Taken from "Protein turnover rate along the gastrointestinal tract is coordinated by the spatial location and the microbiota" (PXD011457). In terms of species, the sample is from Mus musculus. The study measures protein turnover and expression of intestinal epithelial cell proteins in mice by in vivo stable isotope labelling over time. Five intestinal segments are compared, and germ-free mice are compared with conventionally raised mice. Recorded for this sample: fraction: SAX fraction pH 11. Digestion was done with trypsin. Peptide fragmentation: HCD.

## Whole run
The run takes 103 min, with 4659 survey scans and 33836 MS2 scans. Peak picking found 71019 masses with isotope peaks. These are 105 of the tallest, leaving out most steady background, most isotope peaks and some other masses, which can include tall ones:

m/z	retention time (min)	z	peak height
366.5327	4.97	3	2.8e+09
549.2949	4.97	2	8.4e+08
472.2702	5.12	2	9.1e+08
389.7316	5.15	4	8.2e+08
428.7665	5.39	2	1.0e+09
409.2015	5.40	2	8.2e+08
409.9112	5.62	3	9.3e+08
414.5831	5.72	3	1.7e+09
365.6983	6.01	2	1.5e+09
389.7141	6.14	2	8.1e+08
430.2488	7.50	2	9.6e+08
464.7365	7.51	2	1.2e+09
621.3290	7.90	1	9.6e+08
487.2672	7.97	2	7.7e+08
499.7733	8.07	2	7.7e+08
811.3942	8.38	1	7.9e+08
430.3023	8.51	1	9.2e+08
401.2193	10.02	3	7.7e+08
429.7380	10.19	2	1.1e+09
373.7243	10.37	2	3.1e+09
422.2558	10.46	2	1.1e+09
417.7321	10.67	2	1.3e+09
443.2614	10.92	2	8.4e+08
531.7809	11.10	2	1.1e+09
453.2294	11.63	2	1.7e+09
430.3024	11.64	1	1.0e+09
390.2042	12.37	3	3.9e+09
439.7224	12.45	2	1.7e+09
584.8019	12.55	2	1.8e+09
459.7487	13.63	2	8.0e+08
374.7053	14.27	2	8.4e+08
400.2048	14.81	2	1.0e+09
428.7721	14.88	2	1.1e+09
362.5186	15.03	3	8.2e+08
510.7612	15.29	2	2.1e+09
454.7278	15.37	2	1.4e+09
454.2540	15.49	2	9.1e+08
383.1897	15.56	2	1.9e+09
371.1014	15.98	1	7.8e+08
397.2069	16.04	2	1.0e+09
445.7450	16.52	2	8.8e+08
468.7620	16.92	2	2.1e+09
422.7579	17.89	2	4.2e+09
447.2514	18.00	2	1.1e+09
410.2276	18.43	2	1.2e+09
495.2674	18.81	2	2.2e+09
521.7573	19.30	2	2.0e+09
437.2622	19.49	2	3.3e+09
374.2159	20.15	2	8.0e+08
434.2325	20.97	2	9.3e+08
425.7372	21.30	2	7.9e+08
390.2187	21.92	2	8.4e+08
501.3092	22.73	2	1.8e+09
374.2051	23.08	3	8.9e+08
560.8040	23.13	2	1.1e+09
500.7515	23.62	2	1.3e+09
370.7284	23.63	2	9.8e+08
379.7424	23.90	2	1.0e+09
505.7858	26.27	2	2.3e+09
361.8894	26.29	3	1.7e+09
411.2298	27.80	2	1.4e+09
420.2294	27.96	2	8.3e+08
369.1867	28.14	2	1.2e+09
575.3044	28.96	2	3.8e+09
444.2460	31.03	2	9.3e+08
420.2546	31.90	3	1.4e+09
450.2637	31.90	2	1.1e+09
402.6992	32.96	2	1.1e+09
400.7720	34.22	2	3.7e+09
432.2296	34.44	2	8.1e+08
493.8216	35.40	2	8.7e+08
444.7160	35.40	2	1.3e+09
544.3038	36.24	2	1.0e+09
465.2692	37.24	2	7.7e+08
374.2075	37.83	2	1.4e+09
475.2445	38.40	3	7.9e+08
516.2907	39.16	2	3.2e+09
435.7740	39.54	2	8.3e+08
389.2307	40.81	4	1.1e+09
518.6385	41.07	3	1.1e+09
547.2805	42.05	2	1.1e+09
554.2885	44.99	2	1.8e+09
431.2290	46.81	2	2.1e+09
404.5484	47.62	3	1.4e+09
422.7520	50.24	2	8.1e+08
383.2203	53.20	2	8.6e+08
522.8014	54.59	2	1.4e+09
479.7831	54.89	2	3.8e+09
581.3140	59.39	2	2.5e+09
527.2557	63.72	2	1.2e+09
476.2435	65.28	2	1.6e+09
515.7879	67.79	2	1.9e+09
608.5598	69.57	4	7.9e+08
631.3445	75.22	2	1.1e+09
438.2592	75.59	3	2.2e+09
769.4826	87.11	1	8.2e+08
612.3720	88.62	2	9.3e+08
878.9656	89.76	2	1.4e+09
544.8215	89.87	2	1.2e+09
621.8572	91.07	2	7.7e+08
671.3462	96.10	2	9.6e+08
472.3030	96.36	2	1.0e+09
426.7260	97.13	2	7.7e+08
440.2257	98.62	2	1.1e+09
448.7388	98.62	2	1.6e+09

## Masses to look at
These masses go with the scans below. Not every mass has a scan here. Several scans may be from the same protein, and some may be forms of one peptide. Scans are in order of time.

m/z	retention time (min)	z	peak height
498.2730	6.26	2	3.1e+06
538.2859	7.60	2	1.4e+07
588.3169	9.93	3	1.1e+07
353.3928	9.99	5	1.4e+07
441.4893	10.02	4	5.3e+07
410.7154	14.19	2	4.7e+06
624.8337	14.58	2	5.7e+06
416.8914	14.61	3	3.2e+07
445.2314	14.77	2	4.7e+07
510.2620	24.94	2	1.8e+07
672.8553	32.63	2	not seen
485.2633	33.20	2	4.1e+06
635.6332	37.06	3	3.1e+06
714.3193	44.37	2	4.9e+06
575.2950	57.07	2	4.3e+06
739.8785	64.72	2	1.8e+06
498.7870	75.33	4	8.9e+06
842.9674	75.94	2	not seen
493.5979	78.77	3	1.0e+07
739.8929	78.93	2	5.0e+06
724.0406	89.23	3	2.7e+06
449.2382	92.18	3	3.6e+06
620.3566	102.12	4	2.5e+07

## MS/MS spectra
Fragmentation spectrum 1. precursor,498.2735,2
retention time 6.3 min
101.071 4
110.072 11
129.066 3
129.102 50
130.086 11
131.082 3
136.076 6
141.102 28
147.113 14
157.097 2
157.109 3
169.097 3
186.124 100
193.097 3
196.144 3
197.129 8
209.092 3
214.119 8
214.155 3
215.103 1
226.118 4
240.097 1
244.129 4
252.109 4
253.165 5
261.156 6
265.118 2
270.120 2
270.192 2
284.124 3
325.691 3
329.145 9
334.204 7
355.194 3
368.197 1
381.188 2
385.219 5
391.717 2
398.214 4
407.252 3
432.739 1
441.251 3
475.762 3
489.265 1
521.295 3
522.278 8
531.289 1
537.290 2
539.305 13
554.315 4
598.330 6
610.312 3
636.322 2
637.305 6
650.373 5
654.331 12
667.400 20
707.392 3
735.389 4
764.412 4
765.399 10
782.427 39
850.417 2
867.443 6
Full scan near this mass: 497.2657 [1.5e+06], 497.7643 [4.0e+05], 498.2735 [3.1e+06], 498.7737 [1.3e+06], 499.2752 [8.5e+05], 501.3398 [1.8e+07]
Candidate: [+57.0215]-GVDIRHNK
Assignment confidence: 0.85
Annotation: 110.072 -> imm H; 129.102 -> y1-H2O; 130.086 -> y1-NH3; 147.113 -> y1; 186.124 -> a2; 214.119 -> b2; 215.103 -> VD internal; 244.129 -> y2-NH3; 252.109 -> HN internal; 261.156 -> y2; 270.192 -> IR internal; 325.691 -> y5-NH3^2; 329.145 -> b3; 334.204 -> y5^2; 368.197 -> b6^2; 381.188 -> y3-NH3; 385.219 -> DIR internal; 391.717 -> y6^2; 398.214 -> y3; 407.252 -> IRH internal; 432.739 -> y7-NH3^2; 441.251 -> y7^2; 489.265 -> prec-H2O^2; 521.295 -> IRHN internal; 522.278 -> DIRH internal; 537.290 -> y4-NH3; 554.315 -> y4; 598.330 -> b5; 650.373 -> y5-NH3; 667.400 -> y5; 707.392 -> a6; 735.389 -> b6; 764.412 -> y6-H2O; 765.399 -> y6-NH3; 782.427 -> y6

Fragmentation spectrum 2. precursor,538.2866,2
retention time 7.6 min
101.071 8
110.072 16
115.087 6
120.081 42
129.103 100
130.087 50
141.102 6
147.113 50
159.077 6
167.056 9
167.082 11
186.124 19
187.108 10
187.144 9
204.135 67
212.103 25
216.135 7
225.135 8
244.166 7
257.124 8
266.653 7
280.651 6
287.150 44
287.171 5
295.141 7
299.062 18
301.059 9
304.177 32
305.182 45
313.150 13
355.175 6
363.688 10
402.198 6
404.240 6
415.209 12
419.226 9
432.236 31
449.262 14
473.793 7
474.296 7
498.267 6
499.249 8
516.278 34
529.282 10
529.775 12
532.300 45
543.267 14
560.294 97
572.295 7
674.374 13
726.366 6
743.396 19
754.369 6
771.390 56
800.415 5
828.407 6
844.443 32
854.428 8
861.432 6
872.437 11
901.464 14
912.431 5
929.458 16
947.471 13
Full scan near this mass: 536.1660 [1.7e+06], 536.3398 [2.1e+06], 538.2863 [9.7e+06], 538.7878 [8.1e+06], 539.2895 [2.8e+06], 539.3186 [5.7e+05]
Candidate: FRQQPNTGK
Assignment confidence: 0.99
Annotation: 101.071 -> imm Q; 120.081 -> imm F; 129.103 -> y1-H2O; 130.087 -> y1-NH3; 147.113 -> y1; 159.077 -> TG internal; 186.124 -> y2-H2O; 187.108 -> y2-NH3; 204.135 -> y2; 212.103 -> PN internal; 257.124 -> QQ internal; 280.651 -> b4^2; 287.150 -> b2-NH3; 287.171 -> y3-H2O; 295.141 -> PNT-H2O internal; 304.177 -> b2; 305.182 -> y3; 313.150 -> PNT internal; 402.198 -> y4-NH3; 404.240 -> a3; 415.209 -> b3-NH3; 419.226 -> y4; 432.236 -> b3; 498.267 -> y5-H2O; 499.249 -> y5-NH3; 516.278 -> y5; 529.282 -> prec-H2O^2; 529.775 -> prec-NH3^2; 532.300 -> a4; 543.267 -> b4-NH3; 560.294 -> b4; 743.396 -> a6; 754.369 -> b6-NH3; 771.390 -> b6; 844.443 -> a7; 854.428 -> b7-H2O; 872.437 -> b7; 901.464 -> a8; 912.431 -> b8-NH3; 929.458 -> b8

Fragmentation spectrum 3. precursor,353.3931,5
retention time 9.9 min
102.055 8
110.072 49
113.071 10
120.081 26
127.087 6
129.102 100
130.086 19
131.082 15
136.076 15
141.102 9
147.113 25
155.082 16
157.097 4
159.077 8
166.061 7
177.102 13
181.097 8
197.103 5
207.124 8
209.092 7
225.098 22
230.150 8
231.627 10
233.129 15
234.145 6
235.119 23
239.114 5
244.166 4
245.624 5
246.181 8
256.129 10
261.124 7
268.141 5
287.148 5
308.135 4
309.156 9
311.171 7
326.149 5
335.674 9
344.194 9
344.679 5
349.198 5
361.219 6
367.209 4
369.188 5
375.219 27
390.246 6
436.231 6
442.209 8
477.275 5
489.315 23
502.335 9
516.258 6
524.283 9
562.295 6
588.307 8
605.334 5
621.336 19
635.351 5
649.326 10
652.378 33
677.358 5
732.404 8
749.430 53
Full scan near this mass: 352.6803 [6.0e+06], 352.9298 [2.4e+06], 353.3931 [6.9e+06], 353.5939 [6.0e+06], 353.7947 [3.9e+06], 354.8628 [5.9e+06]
Candidate: APGTPHSHTKPYVRSK
Assignment confidence: 0.90
Annotation: 110.072 -> imm H; 129.102 -> y1-H2O; 130.086 -> y1-NH3; 136.076 -> imm Y; 141.102 -> a2; 147.113 -> y1; 234.145 -> y2; 256.129 -> PGT internal; 308.135 -> SHT-H2O internal; 309.156 -> b4-H2O; 326.149 -> SHT internal; 349.198 -> HTK-H2O internal; 367.209 -> HTK internal; 375.219 -> y6^2; 390.246 -> y3; 489.315 -> y4; 635.351 -> y5-NH3; 652.378 -> y5; 732.404 -> y6-NH3; 749.430 -> y6

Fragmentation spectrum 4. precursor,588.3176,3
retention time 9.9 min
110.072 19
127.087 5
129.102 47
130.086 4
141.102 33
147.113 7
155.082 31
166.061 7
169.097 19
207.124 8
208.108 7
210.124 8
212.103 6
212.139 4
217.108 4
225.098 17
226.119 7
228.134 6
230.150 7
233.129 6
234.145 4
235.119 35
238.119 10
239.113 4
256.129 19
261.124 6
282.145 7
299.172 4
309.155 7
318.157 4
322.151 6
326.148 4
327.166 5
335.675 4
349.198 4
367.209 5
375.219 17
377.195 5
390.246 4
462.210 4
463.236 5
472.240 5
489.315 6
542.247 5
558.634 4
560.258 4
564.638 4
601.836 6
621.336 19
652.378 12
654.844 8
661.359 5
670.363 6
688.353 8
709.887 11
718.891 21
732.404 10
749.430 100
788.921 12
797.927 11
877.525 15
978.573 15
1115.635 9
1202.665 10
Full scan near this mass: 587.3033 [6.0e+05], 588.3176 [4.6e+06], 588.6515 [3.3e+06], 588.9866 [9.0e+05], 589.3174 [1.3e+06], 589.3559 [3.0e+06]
The same neutral mass as scan 3, at another charge and at about the same time. Shared peaks include scan 3's y1, y2, y3, y4, y5, y6 and y6^2.
Candidate: APGTPHSHTKPYVRSK
Assignment confidence: 0.99
Annotation: 110.072 -> imm H; 127.087 -> PG-CO internal; 129.102 -> y1-H2O; 130.086 -> y1-NH3; 141.102 -> a2; 147.113 -> y1; 155.082 -> PG internal; 169.097 -> b2; 207.124 -> PH-CO internal; 208.108 -> b3-H2O; 212.139 -> TK-H2O internal; 225.098 -> HS internal; 226.119 -> b3; 230.150 -> TK internal; 233.129 -> PY-CO internal; 234.145 -> y2; 235.119 -> PH internal; 238.119 -> PGT-H2O internal; 239.113 -> HT internal; 256.129 -> PGT internal; 261.124 -> PY internal; 299.172 -> a4; 309.155 -> b4-H2O; 322.151 -> PHS internal; 326.148 -> SHT internal; 327.166 -> b4; 349.198 -> HTK-H2O internal; 367.209 -> HTK internal; 375.219 -> y6^2; 390.246 -> y3; 489.315 -> y4; 560.258 -> PHSHT internal; 564.638 -> y15^3; 601.836 -> y10^2; 652.378 -> y5; 661.359 -> y11-H2O^2; 670.363 -> y11^2; 688.353 -> PHSHTK internal; 709.887 -> y12-H2O^2; 718.891 -> y12^2; 732.404 -> y6-NH3; 749.430 -> y6; 788.921 -> y14-H2O^2; 797.927 -> y14^2; 877.525 -> y7; 978.573 -> y8; 1115.635 -> y9; 1202.665 -> y10

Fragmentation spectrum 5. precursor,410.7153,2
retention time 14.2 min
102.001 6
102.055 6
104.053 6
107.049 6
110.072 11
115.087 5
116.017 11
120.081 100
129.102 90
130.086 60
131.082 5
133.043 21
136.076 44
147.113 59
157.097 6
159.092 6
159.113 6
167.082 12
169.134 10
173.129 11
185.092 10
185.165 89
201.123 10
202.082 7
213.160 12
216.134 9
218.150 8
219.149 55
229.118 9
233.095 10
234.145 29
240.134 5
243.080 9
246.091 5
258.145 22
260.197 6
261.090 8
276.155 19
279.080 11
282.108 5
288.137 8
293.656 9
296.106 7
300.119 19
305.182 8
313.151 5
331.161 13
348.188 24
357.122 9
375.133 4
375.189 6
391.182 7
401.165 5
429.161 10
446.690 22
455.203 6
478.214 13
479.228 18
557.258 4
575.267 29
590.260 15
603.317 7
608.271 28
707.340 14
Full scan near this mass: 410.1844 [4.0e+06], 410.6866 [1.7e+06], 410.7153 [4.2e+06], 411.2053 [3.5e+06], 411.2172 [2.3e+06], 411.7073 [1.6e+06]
Candidate: LVEMNSK
Assignment confidence: 0.99
Annotation: 102.055 -> imm E; 104.053 -> imm M; 129.102 -> y1-H2O; 130.086 -> y1-NH3; 147.113 -> y1; 185.165 -> a2; 213.160 -> b2; 216.134 -> y2-H2O; 234.145 -> y2; 331.161 -> y3-NH3; 348.188 -> y3; 357.122 -> EMN-H2O internal; 375.133 -> EMN internal; 479.228 -> y4; 590.260 -> y5-H2O; 608.271 -> y5; 707.340 -> y6

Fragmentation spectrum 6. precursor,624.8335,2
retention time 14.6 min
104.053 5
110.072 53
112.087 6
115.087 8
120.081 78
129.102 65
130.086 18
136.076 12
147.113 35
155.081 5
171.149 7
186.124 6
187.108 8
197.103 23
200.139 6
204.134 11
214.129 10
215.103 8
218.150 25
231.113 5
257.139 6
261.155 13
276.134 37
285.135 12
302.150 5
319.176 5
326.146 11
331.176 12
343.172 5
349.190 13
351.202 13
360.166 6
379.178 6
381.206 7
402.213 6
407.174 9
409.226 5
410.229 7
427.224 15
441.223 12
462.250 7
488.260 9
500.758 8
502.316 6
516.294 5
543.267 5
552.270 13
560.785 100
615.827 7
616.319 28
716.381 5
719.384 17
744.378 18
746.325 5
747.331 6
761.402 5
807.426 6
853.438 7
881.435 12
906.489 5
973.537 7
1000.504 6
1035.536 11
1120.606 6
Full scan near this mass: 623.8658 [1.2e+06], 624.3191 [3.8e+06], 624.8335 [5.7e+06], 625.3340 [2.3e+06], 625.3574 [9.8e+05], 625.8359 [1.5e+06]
Candidate: GREVYRHFGK
Assignment confidence: 0.99
Annotation: 110.072 -> imm H; 112.087 -> imm R-NH3; 120.081 -> imm F; 129.102 -> y1-H2O; 130.086 -> y1-NH3; 136.076 -> imm Y; 147.113 -> y1; 186.124 -> y2-H2O; 187.108 -> y2-NH3; 197.103 -> b2-NH3; 204.134 -> y2; 214.129 -> b2; 257.139 -> HF-CO internal; 285.135 -> HF internal; 326.146 -> b3-NH3; 343.172 -> b3; 351.202 -> y3; 381.206 -> b6^2; 441.223 -> b7-NH3^2; 488.260 -> y4; 543.267 -> b9-NH3^2; 615.827 -> prec-H2O^2; 616.319 -> prec-NH3^2; 744.378 -> b6-NH3; 761.402 -> b6; 807.426 -> y6; 881.435 -> b7-NH3; 906.489 -> y7; 1035.536 -> y8

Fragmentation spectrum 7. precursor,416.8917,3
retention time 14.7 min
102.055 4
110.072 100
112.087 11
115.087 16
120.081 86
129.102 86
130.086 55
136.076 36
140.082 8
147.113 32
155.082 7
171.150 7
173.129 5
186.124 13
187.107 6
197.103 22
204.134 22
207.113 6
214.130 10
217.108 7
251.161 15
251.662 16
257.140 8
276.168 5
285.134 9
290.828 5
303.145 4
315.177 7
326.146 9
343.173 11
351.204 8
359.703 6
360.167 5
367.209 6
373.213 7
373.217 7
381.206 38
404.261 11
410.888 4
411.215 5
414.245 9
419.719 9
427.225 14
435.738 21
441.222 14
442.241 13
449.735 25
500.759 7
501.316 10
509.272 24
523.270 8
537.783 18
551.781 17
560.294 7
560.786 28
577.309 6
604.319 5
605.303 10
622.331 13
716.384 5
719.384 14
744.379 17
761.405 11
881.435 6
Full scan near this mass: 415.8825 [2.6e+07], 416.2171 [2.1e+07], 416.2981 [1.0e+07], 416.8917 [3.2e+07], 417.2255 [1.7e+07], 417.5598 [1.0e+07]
Same neutral mass as scan 6, in a different charge state and at about the same time. The peaks in common include scan 6's b2, b3, b6, b6^2, y1, y2 and y3.
Candidate: GREVYRHFGK
Assignment confidence: 0.99
Annotation: 102.055 -> imm E; 110.072 -> imm H; 112.087 -> imm R-NH3; 120.081 -> imm F; 129.102 -> y1-H2O; 130.086 -> y1-NH3; 136.076 -> imm Y; 147.113 -> y1; 186.124 -> y2-H2O; 187.107 -> y2-NH3; 197.103 -> b2-NH3; 204.134 -> y2; 214.130 -> b2; 257.140 -> HF-CO internal; 285.134 -> HF internal; 315.177 -> a3; 326.146 -> b3-NH3; 343.173 -> b3; 351.204 -> y3; 381.206 -> b6^2; 410.888 -> prec-H2O^3; 411.215 -> prec-NH3^3; 414.245 -> a4; 441.222 -> b7-NH3^2; 442.241 -> b4; 449.735 -> b7^2; 509.272 -> y8-H2O^2; 523.270 -> b8^2; 551.781 -> b9^2; 577.309 -> a5; 605.303 -> b5; 744.379 -> b6-NH3; 761.405 -> b6; 881.435 -> b7-NH3

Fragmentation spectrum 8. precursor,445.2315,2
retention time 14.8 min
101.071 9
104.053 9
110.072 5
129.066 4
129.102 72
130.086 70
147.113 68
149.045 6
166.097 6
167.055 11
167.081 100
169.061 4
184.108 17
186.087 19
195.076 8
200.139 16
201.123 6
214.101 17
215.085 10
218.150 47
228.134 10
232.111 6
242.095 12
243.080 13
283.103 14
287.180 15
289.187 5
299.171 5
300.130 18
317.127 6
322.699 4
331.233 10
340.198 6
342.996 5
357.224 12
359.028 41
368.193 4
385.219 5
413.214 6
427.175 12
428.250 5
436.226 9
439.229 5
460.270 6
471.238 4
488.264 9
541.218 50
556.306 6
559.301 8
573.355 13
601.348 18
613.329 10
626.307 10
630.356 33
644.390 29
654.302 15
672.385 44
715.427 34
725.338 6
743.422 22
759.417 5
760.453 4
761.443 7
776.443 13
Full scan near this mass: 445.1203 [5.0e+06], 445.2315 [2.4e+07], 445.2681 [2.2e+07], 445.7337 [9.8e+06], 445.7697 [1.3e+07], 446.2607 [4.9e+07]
Candidate: QMGQNLAK
Assignment confidence: 0.99
Annotation: 101.071 -> a1; 104.053 -> imm M; 129.102 -> y1-H2O; 130.086 -> y1-NH3; 147.113 -> y1; 200.139 -> y2-H2O; 201.123 -> y2-NH3; 218.150 -> y2; 232.111 -> a2; 242.095 -> b2-H2O; 243.080 -> b2-NH3; 299.171 -> NLA internal; 300.130 -> GQN internal; 317.127 -> b3; 331.233 -> y3; 413.214 -> GQNL internal; 427.175 -> b4-H2O; 428.250 -> y4-NH3; 436.226 -> prec-H2O^2; 541.218 -> b5-H2O; 556.306 -> y5-NH3; 613.329 -> y6-NH3; 630.356 -> y6; 654.302 -> b6-H2O; 725.338 -> b7-H2O

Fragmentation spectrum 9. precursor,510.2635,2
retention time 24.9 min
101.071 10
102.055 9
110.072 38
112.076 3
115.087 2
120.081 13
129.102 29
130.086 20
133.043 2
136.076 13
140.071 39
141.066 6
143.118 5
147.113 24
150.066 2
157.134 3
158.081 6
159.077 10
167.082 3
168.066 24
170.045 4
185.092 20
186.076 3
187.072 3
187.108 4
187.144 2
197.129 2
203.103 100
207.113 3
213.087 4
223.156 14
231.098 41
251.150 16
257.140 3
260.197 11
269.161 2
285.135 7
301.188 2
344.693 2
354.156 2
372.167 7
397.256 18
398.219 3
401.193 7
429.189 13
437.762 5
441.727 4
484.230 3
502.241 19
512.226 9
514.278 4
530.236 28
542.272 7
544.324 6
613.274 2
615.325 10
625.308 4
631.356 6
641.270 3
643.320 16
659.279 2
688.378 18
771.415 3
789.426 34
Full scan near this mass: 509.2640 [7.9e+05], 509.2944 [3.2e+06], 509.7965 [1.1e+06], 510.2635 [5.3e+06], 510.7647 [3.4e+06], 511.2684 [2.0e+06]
Candidate: TETGSFHIK
Assignment confidence: 0.99
Annotation: 102.055 -> imm E; 110.072 -> imm H; 120.081 -> imm F; 129.102 -> y1-H2O; 130.086 -> y1-NH3; 141.066 -> TG-H2O internal; 147.113 -> y1; 159.077 -> TG internal; 203.103 -> a2; 213.087 -> b2-H2O; 223.156 -> HI-CO internal; 231.098 -> b2; 251.150 -> HI internal; 257.140 -> FH-CO internal; 260.197 -> y2; 285.135 -> FH internal; 344.693 -> y6^2; 354.156 -> SFH-H2O internal; 372.167 -> SFH internal; 397.256 -> y3; 398.219 -> FHI internal; 429.189 -> GSFH internal; 544.324 -> y4; 631.356 -> y5; 688.378 -> y6; 771.415 -> y7-H2O; 789.426 -> y7

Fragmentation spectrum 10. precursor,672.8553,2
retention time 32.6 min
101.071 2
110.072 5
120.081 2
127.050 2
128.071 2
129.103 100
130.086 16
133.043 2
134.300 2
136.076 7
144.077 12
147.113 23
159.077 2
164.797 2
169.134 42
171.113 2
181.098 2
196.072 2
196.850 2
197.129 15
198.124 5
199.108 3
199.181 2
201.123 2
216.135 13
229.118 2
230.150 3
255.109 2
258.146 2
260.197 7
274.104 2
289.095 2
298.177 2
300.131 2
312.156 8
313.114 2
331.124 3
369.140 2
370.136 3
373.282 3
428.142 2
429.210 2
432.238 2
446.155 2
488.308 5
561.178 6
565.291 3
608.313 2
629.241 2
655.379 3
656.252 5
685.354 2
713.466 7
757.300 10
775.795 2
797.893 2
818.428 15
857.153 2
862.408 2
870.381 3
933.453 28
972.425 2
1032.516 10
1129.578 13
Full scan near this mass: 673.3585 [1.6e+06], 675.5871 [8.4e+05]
Candidate: SKPVDGGTDDIIK
Assignment confidence: 0.99
Annotation: 129.103 -> y1-H2O; 130.086 -> y1-NH3; 147.113 -> y1; 198.124 -> b2-H2O; 199.108 -> b2-NH3; 216.135 -> b2; 260.197 -> y2; 274.104 -> GTD internal; 312.156 -> PVD internal; 331.124 -> DGGT internal; 373.282 -> y3; 488.308 -> y4; 565.291 -> y11^2; 818.428 -> y8; 933.453 -> y9; 972.425 -> b10; 1032.516 -> y10; 1129.578 -> y11

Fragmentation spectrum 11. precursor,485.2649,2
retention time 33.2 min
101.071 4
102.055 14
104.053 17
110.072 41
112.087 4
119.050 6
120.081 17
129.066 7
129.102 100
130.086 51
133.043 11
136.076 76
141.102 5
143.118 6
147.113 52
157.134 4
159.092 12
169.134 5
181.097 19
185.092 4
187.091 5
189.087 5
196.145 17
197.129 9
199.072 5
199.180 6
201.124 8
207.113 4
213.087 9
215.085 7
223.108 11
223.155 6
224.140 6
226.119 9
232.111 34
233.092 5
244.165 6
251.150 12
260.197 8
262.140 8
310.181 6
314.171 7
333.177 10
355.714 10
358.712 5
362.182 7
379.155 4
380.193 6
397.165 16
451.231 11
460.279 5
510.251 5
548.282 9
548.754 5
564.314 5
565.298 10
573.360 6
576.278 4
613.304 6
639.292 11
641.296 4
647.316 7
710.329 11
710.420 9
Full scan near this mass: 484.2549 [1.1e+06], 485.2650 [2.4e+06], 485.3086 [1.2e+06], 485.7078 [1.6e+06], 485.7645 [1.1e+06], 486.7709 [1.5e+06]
Candidate: C[+57.0215]VHLEALK
Assignment confidence: 0.99
Annotation: 102.055 -> imm E; 110.072 -> imm H; 129.102 -> y1-H2O; 130.086 -> y1-NH3; 133.043 -> a1; 147.113 -> y1; 232.111 -> a2; 260.197 -> y2; 314.171 -> LEA internal; 355.714 -> y6^2; 362.182 -> HLE-H2O internal; 379.155 -> b3-H2O; 380.193 -> HLE internal; 397.165 -> b3; 451.231 -> HLEA internal; 460.279 -> y4; 510.251 -> b4; 573.360 -> y5; 639.292 -> b5; 710.329 -> b6; 710.420 -> y6

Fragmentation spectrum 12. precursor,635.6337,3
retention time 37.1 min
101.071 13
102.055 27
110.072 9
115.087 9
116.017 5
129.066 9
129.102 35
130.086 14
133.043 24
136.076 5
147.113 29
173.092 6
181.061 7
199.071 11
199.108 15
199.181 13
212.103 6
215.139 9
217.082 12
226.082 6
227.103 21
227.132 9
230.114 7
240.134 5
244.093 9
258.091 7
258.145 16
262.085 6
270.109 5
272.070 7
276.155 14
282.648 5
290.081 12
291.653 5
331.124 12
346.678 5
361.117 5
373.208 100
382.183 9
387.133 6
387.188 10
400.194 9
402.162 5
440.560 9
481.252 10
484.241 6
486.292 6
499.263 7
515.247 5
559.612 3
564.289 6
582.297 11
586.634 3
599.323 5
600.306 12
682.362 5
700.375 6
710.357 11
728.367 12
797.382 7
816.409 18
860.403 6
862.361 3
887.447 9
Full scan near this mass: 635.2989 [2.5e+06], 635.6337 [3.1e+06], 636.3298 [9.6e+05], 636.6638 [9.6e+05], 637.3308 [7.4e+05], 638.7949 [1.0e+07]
Candidate: ENRVTQC[+57.0215]EASENIPEK isolated at M+1
Assignment confidence: 0.99
Annotation: 101.071 -> imm Q; 102.055 -> a1; 129.102 -> y1-H2O; 130.086 -> y1-NH3; 133.043 -> imm C(cam); 147.113 -> y1; 199.071 -> SE-H2O internal; 199.108 -> PE-CO internal; 212.103 -> TQ-H2O internal; 217.082 -> SE internal; 226.082 -> b2-H2O; 227.103 -> PE internal; 230.114 -> TQ internal; 244.093 -> b2; 258.145 -> y2-H2O; 262.085 -> C[+57.0215]E-CO internal; 272.070 -> C[+57.0215]E-H2O internal; 276.155 -> y2; 290.081 -> C[+57.0215]E internal; 291.653 -> b5-H2O^2; 331.124 -> SEN internal; 361.117 -> C[+57.0215]EA internal; 373.208 -> y3; 382.183 -> b3-H2O; 400.194 -> b3; 402.162 -> ASEN internal; 481.252 -> b4-H2O; 486.292 -> y4; 499.263 -> b4; 582.297 -> b5-H2O; 600.306 -> b5; 700.375 -> a6; 710.357 -> b6-H2O; 728.367 -> b6; 816.409 -> y7; 887.447 -> y8

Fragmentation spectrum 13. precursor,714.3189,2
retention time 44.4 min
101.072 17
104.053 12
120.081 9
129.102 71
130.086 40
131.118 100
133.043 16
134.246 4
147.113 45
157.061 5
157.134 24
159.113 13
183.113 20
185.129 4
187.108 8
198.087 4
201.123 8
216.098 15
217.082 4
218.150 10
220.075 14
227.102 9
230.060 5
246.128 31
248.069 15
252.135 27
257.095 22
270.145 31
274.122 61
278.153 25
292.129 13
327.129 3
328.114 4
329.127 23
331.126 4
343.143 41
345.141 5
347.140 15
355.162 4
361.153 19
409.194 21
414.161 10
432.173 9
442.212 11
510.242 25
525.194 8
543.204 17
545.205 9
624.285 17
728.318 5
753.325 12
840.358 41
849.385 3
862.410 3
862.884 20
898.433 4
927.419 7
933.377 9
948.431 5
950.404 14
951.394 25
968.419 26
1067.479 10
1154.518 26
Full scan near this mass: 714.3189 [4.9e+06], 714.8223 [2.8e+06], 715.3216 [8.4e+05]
Candidate: LC[+57.0215]SVQSENTMMK
Assignment confidence: 0.99
Annotation: 101.072 -> imm Q; 104.053 -> imm M; 129.102 -> y1-H2O; 130.086 -> y1-NH3; 133.043 -> imm C(cam); 147.113 -> y1; 159.113 -> SV-CO internal; 187.108 -> SV internal; 198.087 -> QS-H2O internal; 216.098 -> QS internal; 217.082 -> SE internal; 220.075 -> C[+57.0215]S-CO internal; 230.060 -> C[+57.0215]S-H2O internal; 246.128 -> a2; 248.069 -> C[+57.0215]S internal; 274.122 -> b2; 278.153 -> y2; 327.129 -> QSE-H2O internal; 329.127 -> C[+57.0215]SV-H2O internal; 331.126 -> SEN internal; 343.143 -> b3-H2O; 345.141 -> QSE internal; 347.140 -> C[+57.0215]SV internal; 361.153 -> b3; 409.194 -> y3; 432.173 -> SENT internal; 442.212 -> b4-H2O; 510.242 -> y4; 624.285 -> y5; 753.325 -> y6; 840.358 -> y7; 950.404 -> y8-H2O; 951.394 -> y8-NH3; 968.419 -> y8; 1067.479 -> y9; 1154.518 -> y10

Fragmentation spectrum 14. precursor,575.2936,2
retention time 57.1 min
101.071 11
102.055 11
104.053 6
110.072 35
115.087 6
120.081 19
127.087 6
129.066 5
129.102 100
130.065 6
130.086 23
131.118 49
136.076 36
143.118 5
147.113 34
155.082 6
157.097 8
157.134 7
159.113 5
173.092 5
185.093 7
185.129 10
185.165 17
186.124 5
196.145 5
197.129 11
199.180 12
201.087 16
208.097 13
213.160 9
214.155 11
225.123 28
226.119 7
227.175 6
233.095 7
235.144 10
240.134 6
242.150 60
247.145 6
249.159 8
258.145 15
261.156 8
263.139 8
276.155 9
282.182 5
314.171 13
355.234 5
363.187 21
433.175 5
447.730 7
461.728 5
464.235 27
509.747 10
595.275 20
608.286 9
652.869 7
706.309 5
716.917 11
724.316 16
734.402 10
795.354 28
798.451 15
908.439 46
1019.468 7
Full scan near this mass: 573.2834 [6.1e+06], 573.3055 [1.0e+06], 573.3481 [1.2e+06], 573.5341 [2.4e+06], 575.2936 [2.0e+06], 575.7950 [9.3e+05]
Candidate: IQLAEMTSEK
Assignment confidence: 0.99
Annotation: 101.071 -> imm Q; 102.055 -> imm E; 104.053 -> imm M; 129.102 -> y1-H2O; 130.086 -> y1-NH3; 147.113 -> y1; 214.155 -> a2; 225.123 -> b2-NH3; 242.150 -> b2; 258.145 -> y2-H2O; 276.155 -> y2; 314.171 -> LAE internal; 355.234 -> b3; 363.187 -> y3; 433.175 -> AEMT internal; 464.235 -> y4; 509.747 -> y9-H2O^2; 595.275 -> y5; 706.309 -> y6-H2O; 724.316 -> y6; 795.354 -> y7; 908.439 -> y8; 1019.468 -> y9-NH3

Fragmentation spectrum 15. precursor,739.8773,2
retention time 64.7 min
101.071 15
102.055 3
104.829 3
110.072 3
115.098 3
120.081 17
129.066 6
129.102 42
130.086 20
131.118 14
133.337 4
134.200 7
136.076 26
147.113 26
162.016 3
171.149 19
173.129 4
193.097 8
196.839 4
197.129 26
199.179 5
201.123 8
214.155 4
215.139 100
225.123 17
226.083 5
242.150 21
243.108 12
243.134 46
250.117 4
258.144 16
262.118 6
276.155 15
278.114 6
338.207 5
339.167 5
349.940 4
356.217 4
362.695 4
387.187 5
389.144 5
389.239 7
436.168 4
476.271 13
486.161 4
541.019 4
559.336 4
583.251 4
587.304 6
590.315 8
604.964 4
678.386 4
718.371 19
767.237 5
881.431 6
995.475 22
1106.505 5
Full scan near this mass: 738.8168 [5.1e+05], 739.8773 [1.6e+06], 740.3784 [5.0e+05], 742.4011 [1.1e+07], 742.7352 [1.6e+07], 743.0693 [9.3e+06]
Candidate: EILQNYNQSLEK
Assignment confidence: 0.99
Annotation: 101.071 -> imm Q; 102.055 -> a1; 129.102 -> y1-H2O; 130.086 -> y1-NH3; 136.076 -> imm Y; 147.113 -> y1; 173.129 -> SL-CO internal; 201.123 -> SL internal; 214.155 -> LQ-CO internal; 215.139 -> a2; 225.123 -> b2-H2O; 242.150 -> LQ internal; 243.108 -> QN internal; 243.134 -> b2; 250.117 -> NY-CO internal; 258.144 -> y2-H2O; 276.155 -> y2; 278.114 -> NY internal; 338.207 -> b3-H2O; 356.217 -> b3; 389.239 -> y3; 476.271 -> y4; 587.304 -> y5-NH3; 718.371 -> y6; 881.431 -> y7; 995.475 -> y8; 1106.505 -> y9-NH3

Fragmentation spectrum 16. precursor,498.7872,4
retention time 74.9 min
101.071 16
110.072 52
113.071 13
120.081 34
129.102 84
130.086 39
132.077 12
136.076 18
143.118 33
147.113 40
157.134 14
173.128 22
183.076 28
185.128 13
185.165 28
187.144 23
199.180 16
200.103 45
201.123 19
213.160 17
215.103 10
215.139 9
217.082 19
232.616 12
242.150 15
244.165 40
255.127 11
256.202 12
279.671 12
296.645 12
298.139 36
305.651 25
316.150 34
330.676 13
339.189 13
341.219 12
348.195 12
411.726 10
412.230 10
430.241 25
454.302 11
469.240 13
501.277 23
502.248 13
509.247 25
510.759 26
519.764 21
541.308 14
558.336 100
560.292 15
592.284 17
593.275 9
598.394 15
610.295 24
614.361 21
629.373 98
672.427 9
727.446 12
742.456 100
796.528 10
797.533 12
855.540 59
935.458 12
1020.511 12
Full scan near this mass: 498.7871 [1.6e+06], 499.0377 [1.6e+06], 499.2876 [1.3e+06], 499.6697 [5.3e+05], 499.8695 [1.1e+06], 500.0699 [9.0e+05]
Candidate: KQDHTIVDTVLLAPRSAK
Assignment confidence: 0.99
Annotation: 101.071 -> imm Q; 110.072 -> imm H; 120.081 -> b2-H2O^2; 129.102 -> y1-H2O; 130.086 -> y1-NH3; 147.113 -> y1; 157.134 -> LA-CO internal; 185.128 -> LA internal; 185.165 -> IV-CO internal; 187.144 -> TI-CO internal; 201.123 -> y2-NH3; 213.160 -> IV internal; 215.103 -> VD internal; 215.139 -> TI internal; 217.082 -> DT internal; 255.127 -> b4^2; 279.671 -> y5^2; 296.645 -> b5-H2O^2; 298.139 -> VDT-H2O internal; 305.651 -> b5^2; 316.150 -> VDT internal; 411.726 -> b7^2; 412.230 -> APRS internal; 469.240 -> b8^2; 509.247 -> b4; 510.759 -> b9-H2O^2; 519.764 -> b9^2; 541.308 -> y5-NH3; 558.336 -> y5; 560.292 -> b10-H2O^2; 592.284 -> b5-H2O; 610.295 -> b5; 629.373 -> y6; 742.456 -> y7; 855.540 -> y8; 1020.511 -> b9-H2O

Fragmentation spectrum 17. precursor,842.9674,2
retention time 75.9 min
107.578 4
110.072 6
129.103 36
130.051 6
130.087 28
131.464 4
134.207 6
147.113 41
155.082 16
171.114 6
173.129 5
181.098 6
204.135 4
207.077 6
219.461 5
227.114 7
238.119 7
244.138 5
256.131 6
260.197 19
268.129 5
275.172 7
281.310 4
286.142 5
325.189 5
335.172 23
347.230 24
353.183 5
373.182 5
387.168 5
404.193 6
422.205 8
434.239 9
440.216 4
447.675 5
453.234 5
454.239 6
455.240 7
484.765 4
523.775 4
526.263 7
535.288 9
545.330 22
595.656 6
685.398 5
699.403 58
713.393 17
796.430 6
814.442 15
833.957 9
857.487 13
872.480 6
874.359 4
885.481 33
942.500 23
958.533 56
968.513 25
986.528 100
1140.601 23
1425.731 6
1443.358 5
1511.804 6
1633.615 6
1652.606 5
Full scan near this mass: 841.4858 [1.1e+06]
Candidate: [+42.0106]-SSRLGAVTATPGPTSLK
Assignment confidence: 0.99
Annotation: 129.103 -> y1-H2O; 130.051 -> b1; 130.087 -> y1-NH3; 147.113 -> y1; 155.082 -> PG internal; 171.114 -> LG internal; 238.119 -> TPG-H2O internal; 244.138 -> SR internal; 256.131 -> TPG internal; 260.197 -> y2; 268.129 -> PTS-H2O internal; 286.142 -> PTS internal; 347.230 -> y3; 353.183 -> TPGP internal; 373.182 -> b3; 434.239 -> b9-H2O^2; 440.216 -> PGPTS internal; 484.765 -> b10-H2O^2; 526.263 -> b5-NH3; 545.330 -> y5; 685.398 -> a7; 699.403 -> y7; 713.393 -> b7; 796.430 -> b8-H2O; 814.442 -> b8; 833.957 -> prec-H2O^2; 857.487 -> a9; 885.481 -> b9; 958.533 -> a10; 968.513 -> b10-H2O; 986.528 -> b10; 1140.601 -> b12; 1425.731 -> b15

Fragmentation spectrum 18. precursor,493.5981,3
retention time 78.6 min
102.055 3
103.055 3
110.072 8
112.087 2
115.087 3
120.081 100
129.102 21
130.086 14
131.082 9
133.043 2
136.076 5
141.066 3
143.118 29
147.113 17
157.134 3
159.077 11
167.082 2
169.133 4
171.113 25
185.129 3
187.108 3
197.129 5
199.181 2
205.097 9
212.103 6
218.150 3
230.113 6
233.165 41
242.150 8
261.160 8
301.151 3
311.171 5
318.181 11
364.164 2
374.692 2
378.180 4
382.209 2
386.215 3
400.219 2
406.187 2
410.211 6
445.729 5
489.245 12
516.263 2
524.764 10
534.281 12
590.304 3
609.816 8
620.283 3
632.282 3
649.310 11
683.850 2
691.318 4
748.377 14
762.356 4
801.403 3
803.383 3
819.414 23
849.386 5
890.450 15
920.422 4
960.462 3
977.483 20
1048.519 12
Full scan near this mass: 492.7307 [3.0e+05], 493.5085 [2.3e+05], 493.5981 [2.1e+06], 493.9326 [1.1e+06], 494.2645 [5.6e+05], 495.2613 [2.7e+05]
Candidate: LFGLASAAVDRC[+57.0215]AK
Assignment confidence: 0.99
Annotation: 112.087 -> imm R-NH3; 120.081 -> imm F; 129.102 -> y1-H2O; 130.086 -> y1-NH3; 131.082 -> AS-CO internal; 133.043 -> imm C(cam); 141.066 -> AS-H2O internal; 143.118 -> GL-CO internal; 147.113 -> y1; 157.134 -> LA-CO internal; 159.077 -> AS internal; 171.113 -> GL internal; 185.129 -> LA internal; 205.097 -> FG internal; 212.103 -> ASA-H2O internal; 218.150 -> y2; 230.113 -> ASA internal; 233.165 -> a2; 242.150 -> GLA internal; 261.160 -> b2; 301.151 -> ASAA internal; 318.181 -> b3; 374.692 -> y6^2; 378.180 -> y3; 410.211 -> y7^2; 445.729 -> y8^2; 489.245 -> y9^2; 524.764 -> y10^2; 534.281 -> y4; 609.816 -> y12^2; 632.282 -> y5-NH3; 649.310 -> y5; 748.377 -> y6; 801.403 -> y7-H2O; 819.414 -> y7; 890.450 -> y8; 960.462 -> y9-NH3; 977.483 -> y9; 1048.519 -> y10

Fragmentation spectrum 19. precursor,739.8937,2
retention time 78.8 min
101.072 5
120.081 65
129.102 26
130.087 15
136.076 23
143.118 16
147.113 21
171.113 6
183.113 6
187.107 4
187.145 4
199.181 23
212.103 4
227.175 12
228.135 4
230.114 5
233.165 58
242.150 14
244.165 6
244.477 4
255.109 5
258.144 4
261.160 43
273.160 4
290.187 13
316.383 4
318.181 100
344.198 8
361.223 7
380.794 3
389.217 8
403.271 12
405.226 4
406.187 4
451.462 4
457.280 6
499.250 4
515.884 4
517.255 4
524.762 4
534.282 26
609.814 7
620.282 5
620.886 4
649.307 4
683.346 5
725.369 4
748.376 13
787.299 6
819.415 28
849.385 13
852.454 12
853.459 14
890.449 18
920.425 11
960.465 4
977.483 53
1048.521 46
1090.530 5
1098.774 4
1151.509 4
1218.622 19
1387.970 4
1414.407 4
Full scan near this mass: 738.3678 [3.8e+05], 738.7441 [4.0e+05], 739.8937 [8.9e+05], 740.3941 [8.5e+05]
Same neutral mass as scan 18, at another charge and at about the same time. Recurring here: that scan's y5, y6, y7, y8, y9, y10, y10^2 and y12^2.
Candidate: LFGLASAAVDRC[+57.0215]AK
Assignment confidence: 0.99
Annotation: 120.081 -> imm F; 129.102 -> y1-H2O; 130.087 -> y1-NH3; 143.118 -> GL-CO internal; 147.113 -> y1; 171.113 -> GL internal; 212.103 -> ASA-H2O internal; 230.114 -> ASA internal; 233.165 -> a2; 242.150 -> GLA internal; 261.160 -> b2; 290.187 -> a3; 318.181 -> b3; 389.217 -> FGLA internal; 517.255 -> y4-NH3; 524.762 -> y10^2; 534.282 -> y4; 609.814 -> y12^2; 649.307 -> y5; 683.346 -> y13^2; 748.376 -> y6; 819.415 -> y7; 890.449 -> y8; 960.465 -> y9-NH3; 977.483 -> y9; 1048.521 -> y10; 1218.622 -> y12

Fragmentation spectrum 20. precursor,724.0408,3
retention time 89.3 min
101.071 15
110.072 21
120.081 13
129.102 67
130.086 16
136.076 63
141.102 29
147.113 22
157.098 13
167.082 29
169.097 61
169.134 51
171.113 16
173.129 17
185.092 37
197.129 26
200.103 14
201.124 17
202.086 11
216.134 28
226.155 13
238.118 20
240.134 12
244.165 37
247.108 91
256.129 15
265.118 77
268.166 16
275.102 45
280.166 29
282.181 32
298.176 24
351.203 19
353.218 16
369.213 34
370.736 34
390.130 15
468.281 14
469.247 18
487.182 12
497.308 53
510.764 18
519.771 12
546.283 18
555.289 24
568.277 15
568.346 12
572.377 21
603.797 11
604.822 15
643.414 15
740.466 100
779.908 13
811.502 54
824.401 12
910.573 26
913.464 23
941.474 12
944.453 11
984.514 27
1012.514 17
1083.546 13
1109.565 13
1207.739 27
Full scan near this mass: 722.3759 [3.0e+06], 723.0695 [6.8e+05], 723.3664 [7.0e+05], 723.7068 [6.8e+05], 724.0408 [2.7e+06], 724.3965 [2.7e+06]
Candidate: AQLSRDLEALQAQQDFAHK isolated at M+1
Assignment confidence: 0.50
Next best: PSIKAAGNSSALGGQGTSGQPQR isolated at M+1 (confidence 0.05)
The fragments do not clearly separate these candidates.
Annotation (first sequence): 101.071 -> imm Q; 110.072 -> imm H; 120.081 -> imm F; 129.102 -> y1-H2O; 130.086 -> y1-NH3; 147.113 -> y1; 200.103 -> b2; 604.822 -> b11-NH3^2; 913.464 -> b8; 944.453 -> y8; 984.514 -> b9

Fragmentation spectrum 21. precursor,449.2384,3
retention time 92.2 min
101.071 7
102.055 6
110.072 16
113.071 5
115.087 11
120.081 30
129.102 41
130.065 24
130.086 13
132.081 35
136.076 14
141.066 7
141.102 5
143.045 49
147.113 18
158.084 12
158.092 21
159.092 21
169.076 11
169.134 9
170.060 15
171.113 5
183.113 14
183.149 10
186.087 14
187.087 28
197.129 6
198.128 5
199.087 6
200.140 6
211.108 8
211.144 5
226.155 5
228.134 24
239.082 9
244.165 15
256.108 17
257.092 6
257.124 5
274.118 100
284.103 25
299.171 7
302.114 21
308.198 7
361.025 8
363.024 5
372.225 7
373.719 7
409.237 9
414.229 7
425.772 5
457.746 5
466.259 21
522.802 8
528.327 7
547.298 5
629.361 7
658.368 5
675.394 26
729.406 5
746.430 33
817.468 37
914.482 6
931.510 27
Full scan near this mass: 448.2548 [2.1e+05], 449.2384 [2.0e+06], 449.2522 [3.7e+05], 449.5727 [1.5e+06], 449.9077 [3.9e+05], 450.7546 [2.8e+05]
Candidate: DWINAAFRAGPK
Assignment confidence: 0.99
Annotation: 120.081 -> imm F; 129.102 -> y1-H2O; 130.086 -> y1-NH3; 147.113 -> y1; 158.092 -> NA-CO internal; 159.092 -> imm W; 186.087 -> NA internal; 200.140 -> IN-CO internal; 226.155 -> y2-H2O; 228.134 -> IN internal; 244.165 -> y2; 257.124 -> NAA internal; 274.118 -> a2; 284.103 -> b2-H2O; 299.171 -> INA internal; 302.114 -> b2; 372.225 -> y4; 373.719 -> y7^2; 409.237 -> y8^2; 457.746 -> y9-NH3^2; 466.259 -> y9^2; 522.802 -> y10^2; 528.327 -> y5; 658.368 -> y6-NH3; 675.394 -> y6; 729.406 -> y7-NH3; 746.430 -> y7; 817.468 -> y8; 914.482 -> y9-NH3; 931.510 -> y9

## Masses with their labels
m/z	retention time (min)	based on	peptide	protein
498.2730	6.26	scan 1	[+57.0215]-GVDIRHNK	Rpl18
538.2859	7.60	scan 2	FRQQPNTGK	Itgb4
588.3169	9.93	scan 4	APGTPHSHTKPYVRSK	Rpl18
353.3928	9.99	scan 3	APGTPHSHTKPYVRSK	Rpl18
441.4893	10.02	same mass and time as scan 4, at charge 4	APGTPHSHTKPYVRSK	Rpl18
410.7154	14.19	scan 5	LVEMNSK	Skic3
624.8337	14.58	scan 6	GREVYRHFGK	Rpl18
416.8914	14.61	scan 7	GREVYRHFGK	Rpl18
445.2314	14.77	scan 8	QMGQNLAK	Itgb4
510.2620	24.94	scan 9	TETGSFHIK	Itgb4
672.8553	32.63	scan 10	SKPVDGGTDDIIK	Gcc2
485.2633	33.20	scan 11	C[+57.0215]VHLEALK	Cog7
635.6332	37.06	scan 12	ENRVTQC[+57.0215]EASENIPEK isolated at M+1	Gcc2
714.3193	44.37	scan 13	LC[+57.0215]SVQSENTMMK	Gcc2
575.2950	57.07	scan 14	IQLAEMTSEK	Gcc2
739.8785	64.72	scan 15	EILQNYNQSLEK	Skic3
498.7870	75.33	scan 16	KQDHTIVDTVLLAPRSAK	Itgb4
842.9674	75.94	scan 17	[+42.0106]-SSRLGAVTATPGPTSLK	Znf512
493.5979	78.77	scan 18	LFGLASAAVDRC[+57.0215]AK	Cog7
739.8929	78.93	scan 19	LFGLASAAVDRC[+57.0215]AK	Cog7
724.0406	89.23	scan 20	AQLSRDLEALQAQQDFAHK isolated at M+1 (uncertain)	Gcc2, if the peptide is right
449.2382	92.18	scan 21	DWINAAFRAGPK	Cog7
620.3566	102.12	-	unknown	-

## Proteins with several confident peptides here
- Scans 1, 3, 4, 6 and 7: 3 peptides of Large ribosomal subunit protein eL18 (Rpl18, P35980). These scans cover residues 2-9 and 145-170 of its 188 residues.
- Scans 2, 8, 9 and 16: 4 peptides of Integrin beta-4 (Itgb4, A2A863). These scans cover residues 152-159, 394-402 and 871-897 of its 1818 residues.
- Scans 5 and 15: 2 peptides of Superkiller complex protein 3 (Skic3, F8VPK0). These scans cover residues 264-270 and 1314-1325 of its 1563 residues.
- Scans 10, 12, 13 and 14: 4 peptides of GRIP and coiled-coil domain-containing protein 2 (Gcc2, Q8CHG3). These scans cover residues 59-71, 274-289, 1257-1266 and 1403-1414 of its 1680 residues. Scan 20 may belong here too.
- Scans 11, 18, 19 and 21: 3 peptides of Conserved oligomeric Golgi complex subunit 7 (Cog7, Q3UM29). These scans cover residues 15-26, 174-181 and 398-411 of its 770 residues.